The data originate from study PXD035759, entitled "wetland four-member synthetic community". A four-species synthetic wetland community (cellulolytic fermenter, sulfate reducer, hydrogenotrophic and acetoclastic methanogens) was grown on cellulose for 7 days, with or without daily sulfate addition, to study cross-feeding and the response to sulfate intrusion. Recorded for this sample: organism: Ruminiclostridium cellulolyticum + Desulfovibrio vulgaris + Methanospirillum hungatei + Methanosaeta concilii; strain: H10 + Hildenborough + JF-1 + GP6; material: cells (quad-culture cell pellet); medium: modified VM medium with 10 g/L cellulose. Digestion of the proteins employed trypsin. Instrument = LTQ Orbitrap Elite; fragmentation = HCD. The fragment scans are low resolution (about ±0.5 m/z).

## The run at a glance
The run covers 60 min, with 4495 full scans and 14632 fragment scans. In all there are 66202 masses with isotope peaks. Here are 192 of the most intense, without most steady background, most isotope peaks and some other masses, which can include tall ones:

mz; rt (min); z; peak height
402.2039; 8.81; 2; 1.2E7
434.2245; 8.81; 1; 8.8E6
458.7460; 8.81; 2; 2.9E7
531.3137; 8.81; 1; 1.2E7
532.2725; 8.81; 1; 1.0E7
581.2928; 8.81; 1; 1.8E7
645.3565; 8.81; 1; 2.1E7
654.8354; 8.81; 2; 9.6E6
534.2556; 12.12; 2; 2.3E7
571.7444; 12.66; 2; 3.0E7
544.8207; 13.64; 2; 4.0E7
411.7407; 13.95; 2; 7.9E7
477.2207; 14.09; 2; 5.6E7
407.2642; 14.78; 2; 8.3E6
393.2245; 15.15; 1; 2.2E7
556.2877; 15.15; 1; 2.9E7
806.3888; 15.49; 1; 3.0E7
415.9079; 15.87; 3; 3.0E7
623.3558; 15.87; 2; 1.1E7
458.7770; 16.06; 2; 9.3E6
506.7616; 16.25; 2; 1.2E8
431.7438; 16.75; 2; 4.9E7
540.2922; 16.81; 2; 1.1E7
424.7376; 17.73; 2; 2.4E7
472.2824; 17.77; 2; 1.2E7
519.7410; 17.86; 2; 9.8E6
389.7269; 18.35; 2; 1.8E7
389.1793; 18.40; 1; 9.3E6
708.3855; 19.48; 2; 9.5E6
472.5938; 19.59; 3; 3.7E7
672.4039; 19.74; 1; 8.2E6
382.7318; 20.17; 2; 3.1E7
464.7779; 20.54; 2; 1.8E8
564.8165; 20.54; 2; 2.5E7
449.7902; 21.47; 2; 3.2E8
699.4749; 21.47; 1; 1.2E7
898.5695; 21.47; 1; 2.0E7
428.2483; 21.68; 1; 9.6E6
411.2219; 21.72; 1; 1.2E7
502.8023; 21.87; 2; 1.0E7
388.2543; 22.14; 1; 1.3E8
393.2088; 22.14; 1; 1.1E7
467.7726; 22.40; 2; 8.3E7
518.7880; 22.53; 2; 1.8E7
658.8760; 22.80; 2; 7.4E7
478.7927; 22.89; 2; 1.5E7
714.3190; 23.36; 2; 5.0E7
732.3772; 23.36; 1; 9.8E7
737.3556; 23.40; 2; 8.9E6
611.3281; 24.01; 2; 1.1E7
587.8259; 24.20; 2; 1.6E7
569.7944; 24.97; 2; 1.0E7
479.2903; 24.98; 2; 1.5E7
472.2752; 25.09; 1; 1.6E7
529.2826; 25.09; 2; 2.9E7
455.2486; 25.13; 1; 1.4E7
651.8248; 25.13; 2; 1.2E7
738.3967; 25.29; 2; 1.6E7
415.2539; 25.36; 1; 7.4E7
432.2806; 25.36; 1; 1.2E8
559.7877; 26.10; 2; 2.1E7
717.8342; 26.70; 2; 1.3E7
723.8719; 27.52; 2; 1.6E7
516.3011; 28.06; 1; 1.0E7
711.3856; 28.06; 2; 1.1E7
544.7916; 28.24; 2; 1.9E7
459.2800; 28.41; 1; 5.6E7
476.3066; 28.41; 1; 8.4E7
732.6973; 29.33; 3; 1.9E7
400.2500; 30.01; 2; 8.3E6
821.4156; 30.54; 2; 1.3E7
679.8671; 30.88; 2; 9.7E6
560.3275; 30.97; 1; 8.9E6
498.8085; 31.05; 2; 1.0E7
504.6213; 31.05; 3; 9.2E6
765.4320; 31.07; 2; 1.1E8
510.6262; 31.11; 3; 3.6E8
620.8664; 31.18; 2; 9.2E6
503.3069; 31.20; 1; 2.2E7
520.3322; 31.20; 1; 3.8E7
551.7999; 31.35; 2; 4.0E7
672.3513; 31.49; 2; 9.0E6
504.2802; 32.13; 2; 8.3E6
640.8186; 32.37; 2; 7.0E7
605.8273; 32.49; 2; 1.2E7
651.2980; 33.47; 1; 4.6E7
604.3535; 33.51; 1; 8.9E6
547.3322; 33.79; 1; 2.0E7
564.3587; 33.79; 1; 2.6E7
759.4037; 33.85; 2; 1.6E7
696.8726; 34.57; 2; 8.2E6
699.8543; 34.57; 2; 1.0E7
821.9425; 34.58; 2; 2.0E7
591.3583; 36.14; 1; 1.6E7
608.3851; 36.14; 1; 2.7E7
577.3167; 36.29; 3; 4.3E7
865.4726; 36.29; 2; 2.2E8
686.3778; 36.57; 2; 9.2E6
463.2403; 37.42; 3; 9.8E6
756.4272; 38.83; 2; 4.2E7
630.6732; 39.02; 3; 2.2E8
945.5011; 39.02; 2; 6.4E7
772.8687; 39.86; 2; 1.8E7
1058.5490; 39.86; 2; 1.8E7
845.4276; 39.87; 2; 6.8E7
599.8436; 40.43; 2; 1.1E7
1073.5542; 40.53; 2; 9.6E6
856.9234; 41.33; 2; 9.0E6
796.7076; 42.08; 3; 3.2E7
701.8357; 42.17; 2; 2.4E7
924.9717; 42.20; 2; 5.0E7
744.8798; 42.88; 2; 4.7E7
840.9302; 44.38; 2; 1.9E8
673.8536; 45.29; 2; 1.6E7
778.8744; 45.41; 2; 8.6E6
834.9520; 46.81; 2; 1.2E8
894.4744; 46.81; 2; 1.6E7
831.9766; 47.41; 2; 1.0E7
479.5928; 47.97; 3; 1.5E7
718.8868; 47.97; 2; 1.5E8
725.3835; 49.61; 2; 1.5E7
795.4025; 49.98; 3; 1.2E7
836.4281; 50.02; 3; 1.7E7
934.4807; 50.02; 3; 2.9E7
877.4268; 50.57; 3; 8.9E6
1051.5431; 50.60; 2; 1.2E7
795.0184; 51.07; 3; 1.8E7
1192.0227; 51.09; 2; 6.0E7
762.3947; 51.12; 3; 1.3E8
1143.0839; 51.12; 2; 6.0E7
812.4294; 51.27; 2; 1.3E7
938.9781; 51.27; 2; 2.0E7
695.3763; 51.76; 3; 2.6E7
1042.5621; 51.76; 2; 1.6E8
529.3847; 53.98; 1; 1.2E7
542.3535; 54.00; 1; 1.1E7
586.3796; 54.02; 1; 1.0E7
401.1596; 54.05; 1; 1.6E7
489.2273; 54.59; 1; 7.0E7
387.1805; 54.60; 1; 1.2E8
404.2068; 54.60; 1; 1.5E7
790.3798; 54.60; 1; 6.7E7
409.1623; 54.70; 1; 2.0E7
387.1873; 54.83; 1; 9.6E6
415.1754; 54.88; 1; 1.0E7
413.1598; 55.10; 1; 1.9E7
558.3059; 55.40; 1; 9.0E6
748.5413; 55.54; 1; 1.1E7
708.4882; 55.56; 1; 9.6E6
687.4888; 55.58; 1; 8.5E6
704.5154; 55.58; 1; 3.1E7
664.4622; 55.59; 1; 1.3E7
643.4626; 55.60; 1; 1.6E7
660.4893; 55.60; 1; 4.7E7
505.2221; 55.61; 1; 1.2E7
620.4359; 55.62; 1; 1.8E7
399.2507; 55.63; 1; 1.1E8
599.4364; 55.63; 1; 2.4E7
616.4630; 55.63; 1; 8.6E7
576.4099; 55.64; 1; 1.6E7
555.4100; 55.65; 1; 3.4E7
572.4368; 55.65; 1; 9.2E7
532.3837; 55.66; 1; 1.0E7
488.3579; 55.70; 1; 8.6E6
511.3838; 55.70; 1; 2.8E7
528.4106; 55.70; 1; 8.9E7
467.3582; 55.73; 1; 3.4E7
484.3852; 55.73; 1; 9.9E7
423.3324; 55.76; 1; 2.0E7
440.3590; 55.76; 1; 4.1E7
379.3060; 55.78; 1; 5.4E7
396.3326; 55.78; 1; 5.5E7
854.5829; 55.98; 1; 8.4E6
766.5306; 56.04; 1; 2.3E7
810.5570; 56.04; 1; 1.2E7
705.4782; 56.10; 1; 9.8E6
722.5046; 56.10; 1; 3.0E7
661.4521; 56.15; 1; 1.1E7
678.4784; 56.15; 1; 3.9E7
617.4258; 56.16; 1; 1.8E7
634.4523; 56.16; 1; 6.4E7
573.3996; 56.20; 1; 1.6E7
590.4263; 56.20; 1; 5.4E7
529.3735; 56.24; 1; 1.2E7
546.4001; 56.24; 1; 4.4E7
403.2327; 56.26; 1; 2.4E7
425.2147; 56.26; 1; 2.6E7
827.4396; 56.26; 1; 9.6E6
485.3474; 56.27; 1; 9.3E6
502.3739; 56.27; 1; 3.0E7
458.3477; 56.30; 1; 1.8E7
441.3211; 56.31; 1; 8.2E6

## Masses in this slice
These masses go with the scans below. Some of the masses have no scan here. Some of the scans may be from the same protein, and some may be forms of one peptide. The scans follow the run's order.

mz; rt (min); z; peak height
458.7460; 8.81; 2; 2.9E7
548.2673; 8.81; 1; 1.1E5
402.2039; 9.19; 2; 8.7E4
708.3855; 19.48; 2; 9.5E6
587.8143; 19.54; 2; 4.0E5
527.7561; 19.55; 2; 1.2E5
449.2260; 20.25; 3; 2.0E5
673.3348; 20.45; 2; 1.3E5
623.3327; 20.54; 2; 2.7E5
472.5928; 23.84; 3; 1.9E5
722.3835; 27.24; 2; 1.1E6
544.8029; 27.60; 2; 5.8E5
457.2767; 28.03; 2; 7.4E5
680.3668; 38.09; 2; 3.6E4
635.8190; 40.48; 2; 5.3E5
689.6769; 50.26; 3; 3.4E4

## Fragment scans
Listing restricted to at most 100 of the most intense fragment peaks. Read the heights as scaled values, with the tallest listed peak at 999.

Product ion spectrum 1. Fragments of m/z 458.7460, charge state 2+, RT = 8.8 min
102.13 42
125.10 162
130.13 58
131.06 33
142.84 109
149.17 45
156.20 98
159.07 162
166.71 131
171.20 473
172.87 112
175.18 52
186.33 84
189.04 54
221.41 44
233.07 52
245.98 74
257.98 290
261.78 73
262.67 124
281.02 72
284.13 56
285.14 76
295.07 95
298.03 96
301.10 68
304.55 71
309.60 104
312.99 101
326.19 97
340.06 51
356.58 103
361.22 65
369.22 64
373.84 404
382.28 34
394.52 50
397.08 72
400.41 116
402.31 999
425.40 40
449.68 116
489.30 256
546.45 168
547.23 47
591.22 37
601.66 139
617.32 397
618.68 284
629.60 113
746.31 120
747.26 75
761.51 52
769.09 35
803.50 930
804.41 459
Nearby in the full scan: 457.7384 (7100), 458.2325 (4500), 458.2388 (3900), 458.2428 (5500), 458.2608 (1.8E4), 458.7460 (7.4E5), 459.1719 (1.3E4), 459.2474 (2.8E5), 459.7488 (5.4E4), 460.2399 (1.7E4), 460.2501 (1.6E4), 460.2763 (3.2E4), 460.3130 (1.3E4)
Peptide call: IGEAGKGER 0.99
Protein: Glucanase (Ccel_0732, B8I7V4)
Annotated peaks: 171.20: b2; 175.18: y1; 309.60: y6 2+; 361.22: y3; 373.84: y7 2+; 402.31: y8 2+; 449.68: precursor-H2O 2+; 489.30: y4; 546.45: y5; 617.32: y6; 746.31: y7; 747.26: y7 isotope; 803.50: y8; 804.41: y8 isotope

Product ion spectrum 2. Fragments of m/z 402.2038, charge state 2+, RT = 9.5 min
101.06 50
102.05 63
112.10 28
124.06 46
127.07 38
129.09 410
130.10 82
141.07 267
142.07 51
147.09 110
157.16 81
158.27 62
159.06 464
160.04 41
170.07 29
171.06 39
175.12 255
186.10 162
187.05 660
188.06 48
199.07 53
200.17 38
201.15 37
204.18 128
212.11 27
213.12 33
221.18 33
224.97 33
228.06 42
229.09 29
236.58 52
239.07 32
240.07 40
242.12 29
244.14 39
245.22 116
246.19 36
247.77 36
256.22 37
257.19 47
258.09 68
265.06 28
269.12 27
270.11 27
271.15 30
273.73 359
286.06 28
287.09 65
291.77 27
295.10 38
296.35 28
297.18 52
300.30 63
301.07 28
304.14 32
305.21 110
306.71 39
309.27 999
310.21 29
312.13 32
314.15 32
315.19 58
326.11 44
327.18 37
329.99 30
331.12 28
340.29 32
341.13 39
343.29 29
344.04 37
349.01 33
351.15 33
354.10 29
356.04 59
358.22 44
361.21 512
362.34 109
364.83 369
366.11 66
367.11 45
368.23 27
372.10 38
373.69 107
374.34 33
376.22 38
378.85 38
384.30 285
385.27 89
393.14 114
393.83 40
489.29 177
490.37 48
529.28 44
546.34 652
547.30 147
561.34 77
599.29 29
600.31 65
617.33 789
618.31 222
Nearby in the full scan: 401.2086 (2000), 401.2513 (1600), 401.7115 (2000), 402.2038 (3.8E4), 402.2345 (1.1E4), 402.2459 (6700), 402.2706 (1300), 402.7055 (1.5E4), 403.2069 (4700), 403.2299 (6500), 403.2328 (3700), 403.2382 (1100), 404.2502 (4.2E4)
Relative to scan 1, the neutral mass is about 113.08 Da lighter. Recurring here: that scan's y1, y3, y4, y5, y6, y6 2+ and y7 2+.
Peptide call: GEAGKGER 0.99
Protein: Glucanase (Ccel_0732, B8I7V4)
Annotated peaks: 157.16: y1-H2O; 159.06: a2; 175.12: y1; 187.05: b2; 240.07: b3-H2O; 245.22: y4 2+; 258.09: b3; 273.73: y5 2+; 304.14: y2; 309.27: y6 2+; 361.21: y3; 362.34: y3 isotope; 373.69: y7 2+; 393.14: precursor-H2O 2+; 489.29: y4; 490.37: y4 isotope; 546.34: y5; 547.30: y5 isotope; 599.29: y6-H2O; 617.33: y6; 618.31: y6 isotope

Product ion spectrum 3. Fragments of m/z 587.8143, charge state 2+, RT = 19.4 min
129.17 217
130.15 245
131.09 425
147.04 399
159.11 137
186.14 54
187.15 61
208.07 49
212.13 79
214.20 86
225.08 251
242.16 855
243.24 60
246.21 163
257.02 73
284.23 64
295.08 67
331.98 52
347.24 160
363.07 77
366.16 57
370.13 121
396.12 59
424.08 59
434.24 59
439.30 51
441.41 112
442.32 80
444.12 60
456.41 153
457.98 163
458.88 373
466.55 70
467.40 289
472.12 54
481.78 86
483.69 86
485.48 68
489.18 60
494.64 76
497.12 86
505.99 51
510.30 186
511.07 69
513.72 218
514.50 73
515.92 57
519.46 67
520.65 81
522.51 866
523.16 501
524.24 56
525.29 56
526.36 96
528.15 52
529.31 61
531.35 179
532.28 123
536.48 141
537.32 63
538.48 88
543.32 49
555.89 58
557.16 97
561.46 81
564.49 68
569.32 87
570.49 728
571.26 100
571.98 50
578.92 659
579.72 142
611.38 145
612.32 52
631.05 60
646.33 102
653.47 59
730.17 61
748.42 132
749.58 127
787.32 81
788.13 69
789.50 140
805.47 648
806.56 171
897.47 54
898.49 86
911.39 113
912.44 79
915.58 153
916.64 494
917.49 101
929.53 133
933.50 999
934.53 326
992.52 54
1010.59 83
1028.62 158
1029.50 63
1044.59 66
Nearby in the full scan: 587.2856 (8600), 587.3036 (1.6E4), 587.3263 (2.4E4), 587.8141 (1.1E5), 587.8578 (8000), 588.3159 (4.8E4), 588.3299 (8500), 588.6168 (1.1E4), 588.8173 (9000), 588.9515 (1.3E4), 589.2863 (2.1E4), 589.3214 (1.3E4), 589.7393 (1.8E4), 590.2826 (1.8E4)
Peptide call: LQQGHTYTVK 0.99
Protein: Glucanase (Ccel_0732, B8I7V4)
Annotated peaks: 129.17: y1-H2O; 130.15: y1-NH3; 147.04: y1; 214.20: a2; 225.08: b2-NH3; 242.16: b2; 246.21: y2; 347.24: y3; 370.13: b3; 467.40: y8 2+; 510.30: y4; 531.35: y9 2+; 578.92: precursor-H2O 2+; 611.38: y5; 612.32: y5 isotope; 748.42: y6; 805.47: y7; 806.56: y7 isotope; 911.39: b8-H2O; 929.53: b8; 933.50: y8; 934.53: y8 isotope; 1010.59: b9-H2O; 1028.62: b9; 1029.50: b9 isotope; 1044.59: y9-NH3

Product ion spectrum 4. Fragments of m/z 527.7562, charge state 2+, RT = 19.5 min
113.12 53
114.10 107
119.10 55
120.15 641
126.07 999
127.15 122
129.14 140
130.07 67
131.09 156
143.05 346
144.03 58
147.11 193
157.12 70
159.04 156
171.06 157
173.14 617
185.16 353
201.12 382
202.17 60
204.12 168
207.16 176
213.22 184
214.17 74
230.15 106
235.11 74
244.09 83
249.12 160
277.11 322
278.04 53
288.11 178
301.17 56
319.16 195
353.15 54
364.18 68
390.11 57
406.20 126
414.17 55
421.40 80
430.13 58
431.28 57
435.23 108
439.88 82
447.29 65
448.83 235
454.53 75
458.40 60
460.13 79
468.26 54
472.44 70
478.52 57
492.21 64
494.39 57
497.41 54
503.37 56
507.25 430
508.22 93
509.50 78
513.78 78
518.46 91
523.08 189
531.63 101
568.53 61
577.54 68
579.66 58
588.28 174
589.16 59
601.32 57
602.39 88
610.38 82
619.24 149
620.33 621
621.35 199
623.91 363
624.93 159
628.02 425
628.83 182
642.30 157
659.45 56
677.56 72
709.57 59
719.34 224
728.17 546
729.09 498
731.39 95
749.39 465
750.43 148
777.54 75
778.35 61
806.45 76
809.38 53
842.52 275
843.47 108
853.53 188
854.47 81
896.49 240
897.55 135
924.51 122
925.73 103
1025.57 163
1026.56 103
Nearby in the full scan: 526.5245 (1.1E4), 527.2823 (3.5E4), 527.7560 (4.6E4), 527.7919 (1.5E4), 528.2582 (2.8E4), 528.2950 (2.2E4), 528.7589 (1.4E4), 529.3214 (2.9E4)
Peptide call: ASFEITSDGK 0.99
Protein: Glucanase (Ccel_0732, B8I7V4)
Annotated peaks: 120.15: F immonium; 129.14: y1-H2O; 131.09: a2; 147.11: y1; 159.04: b2; 204.12: y2; 288.11: b3-H2O; 301.17: y3-H2O; 319.16: y3; 406.20: y4; 435.23: b4; 448.83: y8 2+; 492.21: y9 2+; 507.25: y5; 508.22: y5 isotope; 620.33: y6; 621.35: y6 isotope; 731.39: y7-H2O; 749.39: y7; 750.43: y7 isotope; 896.49: y8; 897.55: y8 isotope

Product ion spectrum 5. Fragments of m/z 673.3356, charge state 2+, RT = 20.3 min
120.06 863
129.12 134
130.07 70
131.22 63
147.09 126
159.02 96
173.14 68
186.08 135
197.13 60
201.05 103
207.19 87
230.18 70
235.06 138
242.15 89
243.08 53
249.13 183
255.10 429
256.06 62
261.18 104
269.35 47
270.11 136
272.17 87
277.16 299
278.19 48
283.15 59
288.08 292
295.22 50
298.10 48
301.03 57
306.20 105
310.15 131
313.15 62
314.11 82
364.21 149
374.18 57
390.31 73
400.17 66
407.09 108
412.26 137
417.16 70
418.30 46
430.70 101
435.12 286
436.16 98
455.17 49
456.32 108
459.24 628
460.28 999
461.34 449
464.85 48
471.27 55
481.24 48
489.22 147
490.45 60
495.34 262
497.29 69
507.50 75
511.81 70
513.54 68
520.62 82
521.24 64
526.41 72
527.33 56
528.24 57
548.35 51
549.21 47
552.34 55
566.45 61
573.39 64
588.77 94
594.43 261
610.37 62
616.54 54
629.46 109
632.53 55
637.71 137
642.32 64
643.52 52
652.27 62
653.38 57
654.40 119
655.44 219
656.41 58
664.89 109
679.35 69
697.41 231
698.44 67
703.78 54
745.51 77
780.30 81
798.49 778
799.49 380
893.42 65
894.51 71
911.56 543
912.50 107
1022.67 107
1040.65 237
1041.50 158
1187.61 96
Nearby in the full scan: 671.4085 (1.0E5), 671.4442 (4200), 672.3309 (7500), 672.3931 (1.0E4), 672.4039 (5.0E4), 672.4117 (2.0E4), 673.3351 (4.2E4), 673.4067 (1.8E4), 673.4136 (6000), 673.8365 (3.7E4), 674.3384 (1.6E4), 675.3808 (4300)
Relative to scan 4, this peptide measures about 291.16 Da heavier. Recurring here: that scan's b2, b4 and y1. Moved by the same mass: that scan's y2 to 495.34 (y4 here), y3 to 610.37 (y5 here), y4 to 697.41 (y6 here), y5 to 798.49 (y7 here), y6 to 911.56 (y8 here).
Peptide call: ASFEITSDGKYK 0.99
Protein: Glucanase (Ccel_0732, B8I7V4)
Annotated peaks: 120.06: F immonium; 129.12: y1-H2O; 147.09: y1; 159.02: b2; 306.20: b3; 310.15: y2; 417.16: b4-H2O; 435.12: b4; 436.16: b4 isotope; 456.32: y8 2+; 495.34: y4; 548.35: b5; 594.43: y10 2+; 610.37: y5; 679.35: y6-H2O; 697.41: y6; 698.44: y6 isotope; 798.49: y7; 799.49: y7 isotope; 894.51: y8-NH3; 911.56: y8; 912.50: y8 isotope; 1040.65: y9; 1041.50: y9 isotope; 1187.61: y10

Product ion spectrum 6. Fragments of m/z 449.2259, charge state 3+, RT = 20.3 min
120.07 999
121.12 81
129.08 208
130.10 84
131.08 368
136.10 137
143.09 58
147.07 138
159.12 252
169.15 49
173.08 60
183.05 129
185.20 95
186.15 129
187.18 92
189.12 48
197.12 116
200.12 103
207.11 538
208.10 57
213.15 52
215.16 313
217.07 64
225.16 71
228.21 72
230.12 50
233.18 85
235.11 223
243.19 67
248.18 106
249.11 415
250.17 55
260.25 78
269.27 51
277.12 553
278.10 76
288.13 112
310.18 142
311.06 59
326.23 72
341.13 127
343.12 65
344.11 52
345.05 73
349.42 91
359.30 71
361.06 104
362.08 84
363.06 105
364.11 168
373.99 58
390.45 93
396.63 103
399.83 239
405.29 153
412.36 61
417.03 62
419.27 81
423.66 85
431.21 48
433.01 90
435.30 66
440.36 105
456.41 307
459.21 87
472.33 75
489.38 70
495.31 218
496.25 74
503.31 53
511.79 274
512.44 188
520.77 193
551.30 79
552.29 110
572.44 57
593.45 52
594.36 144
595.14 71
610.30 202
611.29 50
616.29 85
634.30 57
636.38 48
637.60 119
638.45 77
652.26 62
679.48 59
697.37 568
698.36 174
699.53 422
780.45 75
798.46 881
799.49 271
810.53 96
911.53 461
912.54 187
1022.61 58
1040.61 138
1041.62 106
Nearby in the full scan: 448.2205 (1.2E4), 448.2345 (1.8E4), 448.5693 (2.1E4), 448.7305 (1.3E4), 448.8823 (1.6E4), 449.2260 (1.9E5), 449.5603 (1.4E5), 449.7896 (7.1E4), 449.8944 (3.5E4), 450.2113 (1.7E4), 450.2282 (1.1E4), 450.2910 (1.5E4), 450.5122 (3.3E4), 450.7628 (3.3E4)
Same neutral mass as scan 5, in a different charge state and at about the same time. The peaks in common include that scan's y4, y5, y6, y7, y8, y8 2+, y9 and y10 2+.
Peptide call: ASFEITSDGKYK 0.99
Protein: Glucanase (Ccel_0732, B8I7V4)
Annotated peaks: 120.07: F immonium; 131.08: a2; 136.10: Y immonium; 147.07: y1; 159.12: b2; 248.18: y4 2+; 288.13: b3-H2O; 310.18: y2; 349.42: y6 2+; 399.83: y7 2+; 435.30: b4; 456.41: y8 2+; 495.31: y4; 496.25: y4 isotope; 520.77: y9 2+; 594.36: y10 2+; 610.30: y5; 611.29: y5 isotope; 697.37: y6; 698.36: y6 isotope; 780.45: y7-H2O; 798.46: y7; 799.49: y7 isotope; 911.53: y8; 912.54: y8 isotope; 1040.61: y9; 1041.62: y9 isotope

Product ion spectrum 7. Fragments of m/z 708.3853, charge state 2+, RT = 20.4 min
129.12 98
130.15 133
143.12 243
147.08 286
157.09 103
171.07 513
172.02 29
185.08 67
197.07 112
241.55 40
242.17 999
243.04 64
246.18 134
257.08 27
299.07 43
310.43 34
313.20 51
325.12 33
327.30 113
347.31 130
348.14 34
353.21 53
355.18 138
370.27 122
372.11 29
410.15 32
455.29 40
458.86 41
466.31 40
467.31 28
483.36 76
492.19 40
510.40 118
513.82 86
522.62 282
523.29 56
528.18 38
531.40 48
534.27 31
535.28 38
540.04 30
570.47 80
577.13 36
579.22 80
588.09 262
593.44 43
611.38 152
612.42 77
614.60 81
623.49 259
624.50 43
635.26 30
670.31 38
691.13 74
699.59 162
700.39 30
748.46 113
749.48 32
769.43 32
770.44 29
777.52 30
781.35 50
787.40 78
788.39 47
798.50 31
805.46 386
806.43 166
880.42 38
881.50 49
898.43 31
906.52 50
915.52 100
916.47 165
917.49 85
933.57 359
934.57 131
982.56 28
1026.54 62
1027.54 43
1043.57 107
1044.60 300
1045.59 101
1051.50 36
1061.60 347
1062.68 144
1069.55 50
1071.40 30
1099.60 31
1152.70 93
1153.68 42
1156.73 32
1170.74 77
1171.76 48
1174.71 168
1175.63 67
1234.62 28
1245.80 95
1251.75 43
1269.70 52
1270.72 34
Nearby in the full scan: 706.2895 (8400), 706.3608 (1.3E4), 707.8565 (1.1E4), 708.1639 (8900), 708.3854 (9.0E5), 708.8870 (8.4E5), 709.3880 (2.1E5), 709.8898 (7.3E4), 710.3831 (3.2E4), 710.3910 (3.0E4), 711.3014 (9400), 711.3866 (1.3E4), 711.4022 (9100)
Against scan 3, the neutral mass is about 241.14 Da heavier. Recurring here: that scan's y1, y2, y3, y4, y6, y7 and y8. Shifted by that mass, divided by the ion's charge: that scan's b2 to 483.36 (b5 here), b8 to 1170.74 (b11 here), b9 to 1269.70 (b12 here), y8 2+ to 588.09 (y10 2+ here).
Peptide call: GLALQQGHTYTVK 0.99
Protein: Glucanase (Ccel_0732, B8I7V4)
Annotated peaks: 129.12: y1-H2O; 130.15: y1-NH3; 143.12: a2; 147.08: y1; 171.07: b2; 242.17: b3; 246.18: y2; 327.30: a4; 347.31: y3; 355.18: b4; 455.29: a5; 466.31: b5-NH3; 483.36: b5; 510.40: y4; 588.09: y10 2+; 611.38: y5 or b6; 614.60: y11-H2O 2+; 623.49: y11 2+; 699.59: precursor-H2O 2+; 748.46: y6; 749.48: y6 isotope; 777.52: a8; 805.46: y7; 806.43: y7 isotope; 906.52: b9; 915.52: y8-H2O; 916.47: y8-NH3; 917.49: y8-NH3 isotope; 933.57: y8; 934.57: y8 isotope; 1043.57: y9-H2O; 1051.50: b10-H2O; 1061.60: y9; 1062.68: y9 isotope; 1069.55: b10; 1152.70: b11-H2O; 1156.73: y10-H2O; 1170.74: b11; 1171.76: b11 isotope; 1174.71: y10; 1175.63: y10 isotope; 1245.80: y11; 1251.75: b12-H2O; 1269.70: b12; 1270.72: b12 isotope

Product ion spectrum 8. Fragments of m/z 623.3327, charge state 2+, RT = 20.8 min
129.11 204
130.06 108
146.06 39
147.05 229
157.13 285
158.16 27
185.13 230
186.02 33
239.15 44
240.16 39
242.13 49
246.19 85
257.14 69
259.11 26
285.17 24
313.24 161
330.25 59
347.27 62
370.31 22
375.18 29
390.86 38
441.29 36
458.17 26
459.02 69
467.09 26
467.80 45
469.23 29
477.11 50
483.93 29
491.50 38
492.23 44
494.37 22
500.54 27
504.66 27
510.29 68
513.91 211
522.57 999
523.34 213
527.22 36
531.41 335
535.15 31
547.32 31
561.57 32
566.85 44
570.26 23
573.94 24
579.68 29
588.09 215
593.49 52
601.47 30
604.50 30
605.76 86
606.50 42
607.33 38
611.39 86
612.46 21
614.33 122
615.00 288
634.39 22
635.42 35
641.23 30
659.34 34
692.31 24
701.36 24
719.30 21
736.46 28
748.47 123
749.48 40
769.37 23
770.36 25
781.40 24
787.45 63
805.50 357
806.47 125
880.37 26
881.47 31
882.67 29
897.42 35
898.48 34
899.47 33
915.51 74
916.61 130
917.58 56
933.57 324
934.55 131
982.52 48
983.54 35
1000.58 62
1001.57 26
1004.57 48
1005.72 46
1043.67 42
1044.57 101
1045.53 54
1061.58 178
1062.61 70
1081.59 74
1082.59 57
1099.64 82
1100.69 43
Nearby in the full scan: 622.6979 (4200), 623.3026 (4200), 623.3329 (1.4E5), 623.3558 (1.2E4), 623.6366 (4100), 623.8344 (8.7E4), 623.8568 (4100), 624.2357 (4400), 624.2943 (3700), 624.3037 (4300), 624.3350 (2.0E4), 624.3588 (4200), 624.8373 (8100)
Relative to scan 3, this peptide measures about 71.04 Da heavier. Recurring here: scan 3's y2, y3, y4, y5, y6, y7, y8 and y9 2+. Moved by the same mass: scan 3's b2 to 313.24 (b3 here), b3 to 441.29 (b4 here), b8 to 1000.58 (b9 here), b9 to 1099.64 (b10 here).
Peptide call: ALQQGHTYTVK 0.99
Protein: Glucanase (Ccel_0732, B8I7V4)
Annotated peaks: 129.11: y1-H2O; 147.05: y1; 157.13: a2; 185.13: b2; 246.19: y2; 285.17: a3; 313.24: b3; 330.25: y3-NH3; 347.27: y3; 441.29: b4; 510.29: y4; 522.57: y9-H2O 2+; 531.41: y9 2+; 588.09: y10 2+; 611.39: y5; 612.46: y5 isotope; 614.33: precursor-H2O 2+; 635.42: b6; 736.46: b7; 748.47: y6; 749.48: y6 isotope; 787.45: y7-H2O; 805.50: y7; 806.47: y7 isotope; 881.47: b8-H2O; 915.51: y8-H2O; 933.57: y8; 934.55: y8 isotope; 982.52: b9-H2O; 1000.58: b9; 1001.57: b9 isotope; 1044.57: y9-NH3; 1045.53: y9-NH3 isotope; 1061.58: y9; 1062.61: y9 isotope; 1081.59: b10-H2O; 1099.64: b10; 1100.69: b10 isotope

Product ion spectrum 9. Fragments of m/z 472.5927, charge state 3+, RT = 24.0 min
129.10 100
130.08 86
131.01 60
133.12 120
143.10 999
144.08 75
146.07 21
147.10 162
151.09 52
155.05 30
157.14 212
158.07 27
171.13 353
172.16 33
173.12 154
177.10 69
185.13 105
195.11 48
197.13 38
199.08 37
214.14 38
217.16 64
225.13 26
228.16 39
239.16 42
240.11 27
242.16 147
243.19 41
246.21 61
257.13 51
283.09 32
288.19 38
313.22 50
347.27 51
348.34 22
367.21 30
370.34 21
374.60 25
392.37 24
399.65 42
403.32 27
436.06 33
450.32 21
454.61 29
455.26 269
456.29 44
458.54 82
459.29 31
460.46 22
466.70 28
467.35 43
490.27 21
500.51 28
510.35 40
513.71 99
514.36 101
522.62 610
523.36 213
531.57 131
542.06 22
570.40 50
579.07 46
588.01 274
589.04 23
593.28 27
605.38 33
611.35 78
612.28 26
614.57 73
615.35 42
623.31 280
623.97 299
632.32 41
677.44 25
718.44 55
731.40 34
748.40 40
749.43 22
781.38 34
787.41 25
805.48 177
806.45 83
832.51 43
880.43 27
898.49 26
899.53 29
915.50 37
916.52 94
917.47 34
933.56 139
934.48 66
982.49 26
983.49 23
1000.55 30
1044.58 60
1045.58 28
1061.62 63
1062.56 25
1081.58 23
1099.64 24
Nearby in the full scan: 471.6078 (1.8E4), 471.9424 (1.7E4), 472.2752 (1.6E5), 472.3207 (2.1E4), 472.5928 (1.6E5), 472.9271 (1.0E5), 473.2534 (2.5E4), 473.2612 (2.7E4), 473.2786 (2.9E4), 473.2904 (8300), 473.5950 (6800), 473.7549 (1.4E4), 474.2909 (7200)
The same neutral mass as scan 7, at another charge, but 4 min later. The peaks in common include scan 7's y2, y3, y4, y6, y8, y9, y10 2+ and y11 2+.
Peptide call: GLALQQGHTYTVK 0.99
Protein: Glucanase (Ccel_0732, B8I7V4)
Annotated peaks: 129.10: y1-H2O; 143.10: a2; 147.10: y1; 171.13: b2; 214.14: a3; 228.16: y2-H2O; 242.16: b3; 246.21: y2; 347.27: y3; 455.26: a5; 510.35: y4; 531.57: y9 2+; 588.01: y10 2+; 623.31: y11 2+; 748.40: y6; 749.43: y6 isotope; 805.48: y7 or b8; 933.56: y8; 934.48: y8 isotope; 1061.62: y9; 1062.56: y9 isotope

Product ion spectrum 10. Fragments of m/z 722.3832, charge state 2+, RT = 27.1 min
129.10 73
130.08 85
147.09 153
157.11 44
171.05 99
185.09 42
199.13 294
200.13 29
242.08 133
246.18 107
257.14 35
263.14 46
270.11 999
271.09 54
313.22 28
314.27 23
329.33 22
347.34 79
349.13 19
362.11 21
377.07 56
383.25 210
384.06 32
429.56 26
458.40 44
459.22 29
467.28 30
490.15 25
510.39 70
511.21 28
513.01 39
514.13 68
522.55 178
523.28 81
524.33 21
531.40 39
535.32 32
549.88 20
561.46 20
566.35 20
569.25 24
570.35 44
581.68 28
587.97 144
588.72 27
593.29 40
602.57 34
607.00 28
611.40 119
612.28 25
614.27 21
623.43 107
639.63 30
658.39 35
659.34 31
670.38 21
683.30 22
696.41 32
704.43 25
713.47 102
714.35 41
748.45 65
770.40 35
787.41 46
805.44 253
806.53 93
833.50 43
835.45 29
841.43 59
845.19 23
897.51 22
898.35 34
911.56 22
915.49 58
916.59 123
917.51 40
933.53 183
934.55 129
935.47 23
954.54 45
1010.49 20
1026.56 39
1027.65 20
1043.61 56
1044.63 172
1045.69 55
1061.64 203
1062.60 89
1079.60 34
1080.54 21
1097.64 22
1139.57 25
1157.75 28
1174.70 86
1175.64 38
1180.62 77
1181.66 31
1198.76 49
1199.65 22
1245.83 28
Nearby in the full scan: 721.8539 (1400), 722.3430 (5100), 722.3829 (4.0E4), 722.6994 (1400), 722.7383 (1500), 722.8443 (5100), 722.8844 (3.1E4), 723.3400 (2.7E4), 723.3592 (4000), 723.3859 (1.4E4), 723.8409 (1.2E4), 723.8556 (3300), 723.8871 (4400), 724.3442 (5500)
Relative to scan 9, the neutral mass is about 28.00 Da heavier. Recurring here: that scan's y2, y3, y4, y6, y8, y9, y10 2+ and y11 2+. Moved by the same mass: scan 9's b2 to 199.13, b3 to 270.11.
Peptide call: [Formyl]-GLALQQGHTYTVK 0.90
Protein: Glucanase (Ccel_0732, B8I7V4)
Annotated peaks: 129.10: y1-H2O; 130.08: y1-NH3; 147.09: y1; 171.05: a2; 199.13: b2; 242.08: a3; 246.18: y2; 270.11: b3; 329.33: y3-H2O; 347.34: y3; 383.25: b4; 384.06: b4 isotope; 510.39: y4; 522.55: y9-H2O 2+; 587.97: y10 2+; 611.40: y5; 612.28: y5 isotope; 623.43: y11 2+; 696.41: b7; 713.47: precursor-H2O 2+; 748.45: y6; 787.41: y7-H2O; 805.44: y7; 806.53: y7 isotope; 833.50: b8; 915.49: y8-H2O; 916.59: b9-H2O; 933.53: y8; 934.55: b9; 935.47: b9 isotope; 1043.61: y9-H2O; 1044.63: y9-NH3; 1045.69: y9-NH3 isotope; 1061.64: y9; 1062.60: y9 isotope; 1079.60: b10-H2O; 1097.64: b10; 1174.70: y10; 1175.64: y10 isotope; 1180.62: b11-H2O; 1198.76: b11; 1199.65: b11 isotope

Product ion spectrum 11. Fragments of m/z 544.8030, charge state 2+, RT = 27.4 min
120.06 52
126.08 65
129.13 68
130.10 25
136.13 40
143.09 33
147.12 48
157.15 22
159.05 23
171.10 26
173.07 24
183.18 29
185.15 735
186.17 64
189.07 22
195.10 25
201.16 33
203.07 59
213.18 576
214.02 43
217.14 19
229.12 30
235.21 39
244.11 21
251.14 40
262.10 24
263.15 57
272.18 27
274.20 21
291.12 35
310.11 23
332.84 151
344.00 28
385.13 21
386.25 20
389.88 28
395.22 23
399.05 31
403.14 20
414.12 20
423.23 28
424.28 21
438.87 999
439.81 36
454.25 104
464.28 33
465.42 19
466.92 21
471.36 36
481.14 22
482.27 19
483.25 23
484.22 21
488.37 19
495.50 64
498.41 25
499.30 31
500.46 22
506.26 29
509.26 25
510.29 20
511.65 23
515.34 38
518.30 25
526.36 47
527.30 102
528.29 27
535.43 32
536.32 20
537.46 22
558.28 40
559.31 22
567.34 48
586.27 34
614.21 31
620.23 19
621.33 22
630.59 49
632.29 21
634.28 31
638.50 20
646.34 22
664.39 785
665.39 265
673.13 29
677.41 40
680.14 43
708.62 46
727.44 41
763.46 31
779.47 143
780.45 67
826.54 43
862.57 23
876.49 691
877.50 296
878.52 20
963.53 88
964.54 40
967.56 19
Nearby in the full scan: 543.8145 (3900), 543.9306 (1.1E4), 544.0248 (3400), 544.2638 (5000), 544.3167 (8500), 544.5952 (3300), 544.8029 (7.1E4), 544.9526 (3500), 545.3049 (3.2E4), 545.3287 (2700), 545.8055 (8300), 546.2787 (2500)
Peptide call: VLPDPIYGSK 0.99
Protein: Small ribosomal subunit protein uS7 (rpsG, B8I5N6)
Annotated peaks: 129.13: y1-H2O; 136.13: Y immonium; 147.12: y1; 185.15: a2; 195.10: b2-H2O; 213.18: b2; 217.14: y2-NH3; 274.20: y3-NH3; 291.12: y3; 332.84: y6 2+; 438.87: y8 2+; 454.25: y4; 567.34: y5; 646.34: y6-H2O; 664.39: y6; 665.39: y6 isotope; 779.47: y7; 876.49: y8; 877.50: y8 isotope

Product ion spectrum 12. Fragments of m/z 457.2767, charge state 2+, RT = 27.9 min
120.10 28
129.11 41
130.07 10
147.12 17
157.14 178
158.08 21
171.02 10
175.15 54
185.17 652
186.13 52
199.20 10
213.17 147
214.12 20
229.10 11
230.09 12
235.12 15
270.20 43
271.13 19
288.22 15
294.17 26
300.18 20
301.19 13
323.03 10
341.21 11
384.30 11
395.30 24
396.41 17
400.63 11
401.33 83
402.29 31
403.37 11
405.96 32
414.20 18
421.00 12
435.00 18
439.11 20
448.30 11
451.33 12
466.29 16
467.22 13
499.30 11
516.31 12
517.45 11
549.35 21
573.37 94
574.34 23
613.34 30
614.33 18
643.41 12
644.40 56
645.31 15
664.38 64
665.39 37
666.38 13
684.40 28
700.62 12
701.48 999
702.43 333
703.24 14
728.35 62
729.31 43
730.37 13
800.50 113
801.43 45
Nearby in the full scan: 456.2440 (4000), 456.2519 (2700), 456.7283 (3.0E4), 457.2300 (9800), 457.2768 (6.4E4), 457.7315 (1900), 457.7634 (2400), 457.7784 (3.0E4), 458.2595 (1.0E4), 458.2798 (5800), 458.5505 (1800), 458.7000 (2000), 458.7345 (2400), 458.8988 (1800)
Peptide call: LVGAGDLIR 0.99
Protein: Glucanase (Ccel_0732, B8I7V4)
Annotated peaks: 157.14: y1-H2O; 175.15: y1; 185.17: a2; 213.17: b2; 401.33: y3; 402.29: y3 isotope; 573.37: y5; 574.34: y5 isotope; 644.40: y6; 645.31: y6 isotope; 684.40: y7-NH3; 701.48: y7; 702.43: y7 isotope; 800.50: y8; 801.43: y8 isotope

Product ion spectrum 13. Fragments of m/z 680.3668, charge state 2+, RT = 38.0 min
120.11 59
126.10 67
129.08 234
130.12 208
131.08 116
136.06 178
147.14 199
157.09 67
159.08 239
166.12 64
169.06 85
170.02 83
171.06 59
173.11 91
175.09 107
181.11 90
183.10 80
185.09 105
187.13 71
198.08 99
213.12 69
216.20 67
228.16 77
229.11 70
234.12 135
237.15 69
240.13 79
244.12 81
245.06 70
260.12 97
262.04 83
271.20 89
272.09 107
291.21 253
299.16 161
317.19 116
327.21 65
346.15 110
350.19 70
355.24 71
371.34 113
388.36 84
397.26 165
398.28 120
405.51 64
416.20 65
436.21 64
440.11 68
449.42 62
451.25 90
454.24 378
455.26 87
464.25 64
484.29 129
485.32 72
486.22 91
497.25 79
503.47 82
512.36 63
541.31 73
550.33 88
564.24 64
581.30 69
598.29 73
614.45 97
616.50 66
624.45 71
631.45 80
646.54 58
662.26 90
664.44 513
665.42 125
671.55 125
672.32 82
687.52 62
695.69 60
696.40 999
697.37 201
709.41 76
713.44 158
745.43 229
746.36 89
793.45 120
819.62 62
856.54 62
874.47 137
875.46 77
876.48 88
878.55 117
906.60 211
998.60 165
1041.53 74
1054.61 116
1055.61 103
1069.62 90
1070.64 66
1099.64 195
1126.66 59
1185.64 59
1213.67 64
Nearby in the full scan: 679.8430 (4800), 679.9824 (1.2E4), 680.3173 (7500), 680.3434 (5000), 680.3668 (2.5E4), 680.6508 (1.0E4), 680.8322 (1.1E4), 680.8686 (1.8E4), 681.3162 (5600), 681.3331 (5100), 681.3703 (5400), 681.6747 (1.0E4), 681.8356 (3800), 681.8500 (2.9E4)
Against scan 11, this peptide measures about 271.13 Da heavier. The peaks in common include that scan's y1, y3, y4, y6 and y8. Shifted by that mass: scan 11's b2 to 484.29 (b4 here).
Peptide call: RDVLPDPIYGSK 0.99
Protein: Small ribosomal subunit protein uS7 (rpsG, B8I5N6)
Annotated peaks: 129.08: y1-H2O or a1; 136.06: Y immonium; 147.14: y1; 216.20: y2-H2O; 234.12: y2; 244.12: a2; 272.09: b2; 291.21: y3; 371.34: b3; 436.21: y4-H2O; 454.24: y4; 455.26: y4 isotope; 484.29: b4; 550.33: y5-NH3; 564.24: b5-NH3; 581.30: b5; 664.44: y6; 665.42: y6 isotope; 671.55: precursor-H2O 2+; 696.40: b6; 697.37: b6 isotope; 793.45: b7; 876.48: y8; 878.55: a8; 906.60: b8; 1069.62: b9; 1126.66: b10; 1213.67: b11

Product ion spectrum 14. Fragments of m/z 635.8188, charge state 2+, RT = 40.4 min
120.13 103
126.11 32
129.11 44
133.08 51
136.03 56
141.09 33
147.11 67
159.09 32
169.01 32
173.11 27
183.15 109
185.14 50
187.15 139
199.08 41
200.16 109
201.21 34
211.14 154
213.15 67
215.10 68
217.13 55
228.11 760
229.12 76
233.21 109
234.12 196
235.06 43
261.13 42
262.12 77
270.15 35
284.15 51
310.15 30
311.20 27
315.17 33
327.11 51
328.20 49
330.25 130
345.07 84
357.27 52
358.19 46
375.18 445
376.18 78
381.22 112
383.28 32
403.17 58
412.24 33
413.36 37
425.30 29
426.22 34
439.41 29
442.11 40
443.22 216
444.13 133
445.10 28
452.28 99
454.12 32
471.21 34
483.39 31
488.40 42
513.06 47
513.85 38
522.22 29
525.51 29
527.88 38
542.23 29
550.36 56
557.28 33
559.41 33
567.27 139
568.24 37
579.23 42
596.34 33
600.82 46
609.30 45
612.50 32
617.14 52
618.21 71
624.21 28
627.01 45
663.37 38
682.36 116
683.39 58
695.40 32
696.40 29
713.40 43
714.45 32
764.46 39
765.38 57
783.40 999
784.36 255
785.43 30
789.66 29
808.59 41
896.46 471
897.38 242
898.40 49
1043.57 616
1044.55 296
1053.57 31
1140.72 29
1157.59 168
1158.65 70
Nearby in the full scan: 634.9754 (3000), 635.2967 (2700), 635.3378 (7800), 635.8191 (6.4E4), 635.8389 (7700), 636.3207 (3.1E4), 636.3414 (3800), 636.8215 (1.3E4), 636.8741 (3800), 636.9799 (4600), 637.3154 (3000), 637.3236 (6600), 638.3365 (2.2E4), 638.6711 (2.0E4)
Peptide call: INFITDDAFSK 0.99
Protein: Methyltransferase type 12 (Ccel_1052, B8I9F2)
Annotated peaks: 120.13: F immonium; 129.11: y1-H2O; 147.11: y1; 200.16: a2; 211.14: b2-NH3; 217.13: y2-NH3; 228.11: b2; 234.12: y2; 357.27: b3-H2O; 375.18: b3; 376.18: b3 isotope; 381.22: y3; 452.28: y4; 471.21: b4-NH3; 488.40: b4; 567.27: y5; 568.24: y5 isotope; 682.36: y6; 683.39: y6 isotope; 765.38: y7-H2O; 783.40: y7; 784.36: y7 isotope; 896.46: y8; 897.38: y8 isotope; 1043.57: y9; 1044.55: y9 isotope; 1157.59: y10; 1158.65: y10 isotope

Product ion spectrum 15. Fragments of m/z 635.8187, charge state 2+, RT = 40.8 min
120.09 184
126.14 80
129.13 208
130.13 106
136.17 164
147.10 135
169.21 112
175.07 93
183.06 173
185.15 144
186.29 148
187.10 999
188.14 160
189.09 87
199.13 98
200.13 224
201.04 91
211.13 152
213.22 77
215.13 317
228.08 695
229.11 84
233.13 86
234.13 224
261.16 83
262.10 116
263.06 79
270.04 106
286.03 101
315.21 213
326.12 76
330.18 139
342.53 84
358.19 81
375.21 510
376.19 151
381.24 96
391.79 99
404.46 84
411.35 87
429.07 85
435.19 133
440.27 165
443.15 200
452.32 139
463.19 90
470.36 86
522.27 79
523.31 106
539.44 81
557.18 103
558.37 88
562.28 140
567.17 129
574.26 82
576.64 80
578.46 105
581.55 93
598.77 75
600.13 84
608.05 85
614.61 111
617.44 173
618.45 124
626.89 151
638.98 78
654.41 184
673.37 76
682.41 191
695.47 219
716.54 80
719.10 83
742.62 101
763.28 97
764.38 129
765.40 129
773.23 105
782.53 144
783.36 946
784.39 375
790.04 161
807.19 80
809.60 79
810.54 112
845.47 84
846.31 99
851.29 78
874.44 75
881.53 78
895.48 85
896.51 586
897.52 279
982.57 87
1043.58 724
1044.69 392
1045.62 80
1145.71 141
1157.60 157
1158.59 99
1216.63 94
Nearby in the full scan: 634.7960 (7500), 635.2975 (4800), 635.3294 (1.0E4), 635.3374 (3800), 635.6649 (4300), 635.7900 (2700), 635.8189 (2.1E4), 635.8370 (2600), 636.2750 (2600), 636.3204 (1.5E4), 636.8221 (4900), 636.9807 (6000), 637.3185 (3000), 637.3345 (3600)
The same precursor as scan 14 and at about the same time. Shared peaks include that scan's y3, y4, y5, y6, y7, y8, y9 and y10.
Peptide call: INFITDDAFSK 0.99
Protein: Methyltransferase type 12 (Ccel_1052, B8I9F2)
Annotated peaks: 120.09: F immonium; 129.13: y1-H2O; 147.10: y1; 200.13: a2; 211.13: b2-NH3; 228.08: b2; 234.13: y2; 358.19: b3-NH3; 375.21: b3; 376.19: b3 isotope; 381.24: y3; 435.19: y4-NH3; 452.32: y4; 470.36: b4-H2O; 522.27: y9 2+; 567.17: y5; 626.89: precursor-H2O 2+; 682.41: y6; 765.40: y7-H2O; 783.36: y7; 784.39: y7 isotope; 896.51: y8; 897.52: y8 isotope; 1043.58: y9; 1044.69: y9 isotope; 1157.60: y10; 1158.59: y10 isotope

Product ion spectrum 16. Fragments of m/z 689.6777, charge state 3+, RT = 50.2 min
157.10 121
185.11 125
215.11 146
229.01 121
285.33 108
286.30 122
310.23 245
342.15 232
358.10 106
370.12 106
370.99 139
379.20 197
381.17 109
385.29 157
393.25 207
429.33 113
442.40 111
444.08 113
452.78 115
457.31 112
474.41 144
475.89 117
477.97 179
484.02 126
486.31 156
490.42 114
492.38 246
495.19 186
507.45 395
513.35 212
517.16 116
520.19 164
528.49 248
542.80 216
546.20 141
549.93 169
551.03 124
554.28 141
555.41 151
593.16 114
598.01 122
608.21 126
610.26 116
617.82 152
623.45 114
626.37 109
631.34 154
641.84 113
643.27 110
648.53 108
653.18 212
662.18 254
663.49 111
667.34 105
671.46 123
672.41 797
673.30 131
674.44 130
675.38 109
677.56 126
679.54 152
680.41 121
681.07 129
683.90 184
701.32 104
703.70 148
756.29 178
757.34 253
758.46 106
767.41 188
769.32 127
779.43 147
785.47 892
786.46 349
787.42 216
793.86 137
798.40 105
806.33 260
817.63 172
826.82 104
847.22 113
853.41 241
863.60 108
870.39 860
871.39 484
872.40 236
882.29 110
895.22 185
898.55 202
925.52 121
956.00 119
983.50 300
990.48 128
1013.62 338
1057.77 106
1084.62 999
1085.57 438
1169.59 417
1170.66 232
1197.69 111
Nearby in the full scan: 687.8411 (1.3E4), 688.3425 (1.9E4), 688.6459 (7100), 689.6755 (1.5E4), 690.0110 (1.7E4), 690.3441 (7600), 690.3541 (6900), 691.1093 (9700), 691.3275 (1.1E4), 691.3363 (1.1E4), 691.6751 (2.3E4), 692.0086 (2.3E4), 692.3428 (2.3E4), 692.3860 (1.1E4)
Peptide call: ERLSGEILDAINNM[Oxidation]GGAYK 0.99
Protein: Small ribosomal subunit protein uS7 (rpsG, B8I5N6)
Annotated peaks: 310.23: y2; 381.17: y3; 393.25: b7 2+; 486.31: b4; 492.38: y9 2+; 507.45: b9 2+; 542.80: b10 2+; 641.84: y12 2+; 672.41: b6; 673.30: b6 isotope; 756.29: y7; 767.41: b7-H2O; 785.47: b7; 786.46: b7 isotope; 853.41: y8-NH3; 870.39: y8; 871.39: y8 isotope; 898.55: b8; 983.50: y9; 1013.62: b9; 1084.62: b10; 1085.57: b10 isotope; 1169.59: y11; 1170.66: y11 isotope; 1197.69: b11

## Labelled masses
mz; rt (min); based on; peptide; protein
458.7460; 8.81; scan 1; IGEAGKGER; Glucanase (B8I7V4)
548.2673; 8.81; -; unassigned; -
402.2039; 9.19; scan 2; GEAGKGER; Glucanase (B8I7V4)
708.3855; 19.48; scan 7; GLALQQGHTYTVK; Glucanase (B8I7V4)
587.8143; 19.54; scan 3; LQQGHTYTVK; Glucanase (B8I7V4)
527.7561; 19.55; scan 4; ASFEITSDGK; Glucanase (B8I7V4)
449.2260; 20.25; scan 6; ASFEITSDGKYK; Glucanase (B8I7V4)
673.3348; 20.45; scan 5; ASFEITSDGKYK; Glucanase (B8I7V4)
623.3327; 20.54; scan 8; ALQQGHTYTVK; Glucanase (B8I7V4)
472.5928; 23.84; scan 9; GLALQQGHTYTVK; Glucanase (B8I7V4)
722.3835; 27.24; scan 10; [Formyl]-GLALQQGHTYTVK; Glucanase (B8I7V4)
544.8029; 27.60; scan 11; VLPDPIYGSK; rpsG
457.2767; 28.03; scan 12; LVGAGDLIR; Glucanase (B8I7V4)
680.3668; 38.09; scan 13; RDVLPDPIYGSK; rpsG
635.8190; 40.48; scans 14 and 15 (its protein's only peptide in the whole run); INFITDDAFSK; Methyltransferase type 12 (B8I9F2) (rests on one peptide)
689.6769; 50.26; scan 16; ERLSGEILDAINNM[Oxidation]GGAYK; rpsG

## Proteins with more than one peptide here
- Scans 1, 2, 3, 4, 5, 6, 7, 8, 9, 10 and 12: 8 peptides of Glucanase (Ccel_0732, B8I7V4). These scans cover residues 29-37, 59-70, 76-84 and 93-105 of its 885 residues.
- Scans 11, 13 and 16: 3 peptides of Small ribosomal subunit protein uS7 (rpsG, B8I5N6). These scans cover residues 10-21 and 118-136 of its 156 residues.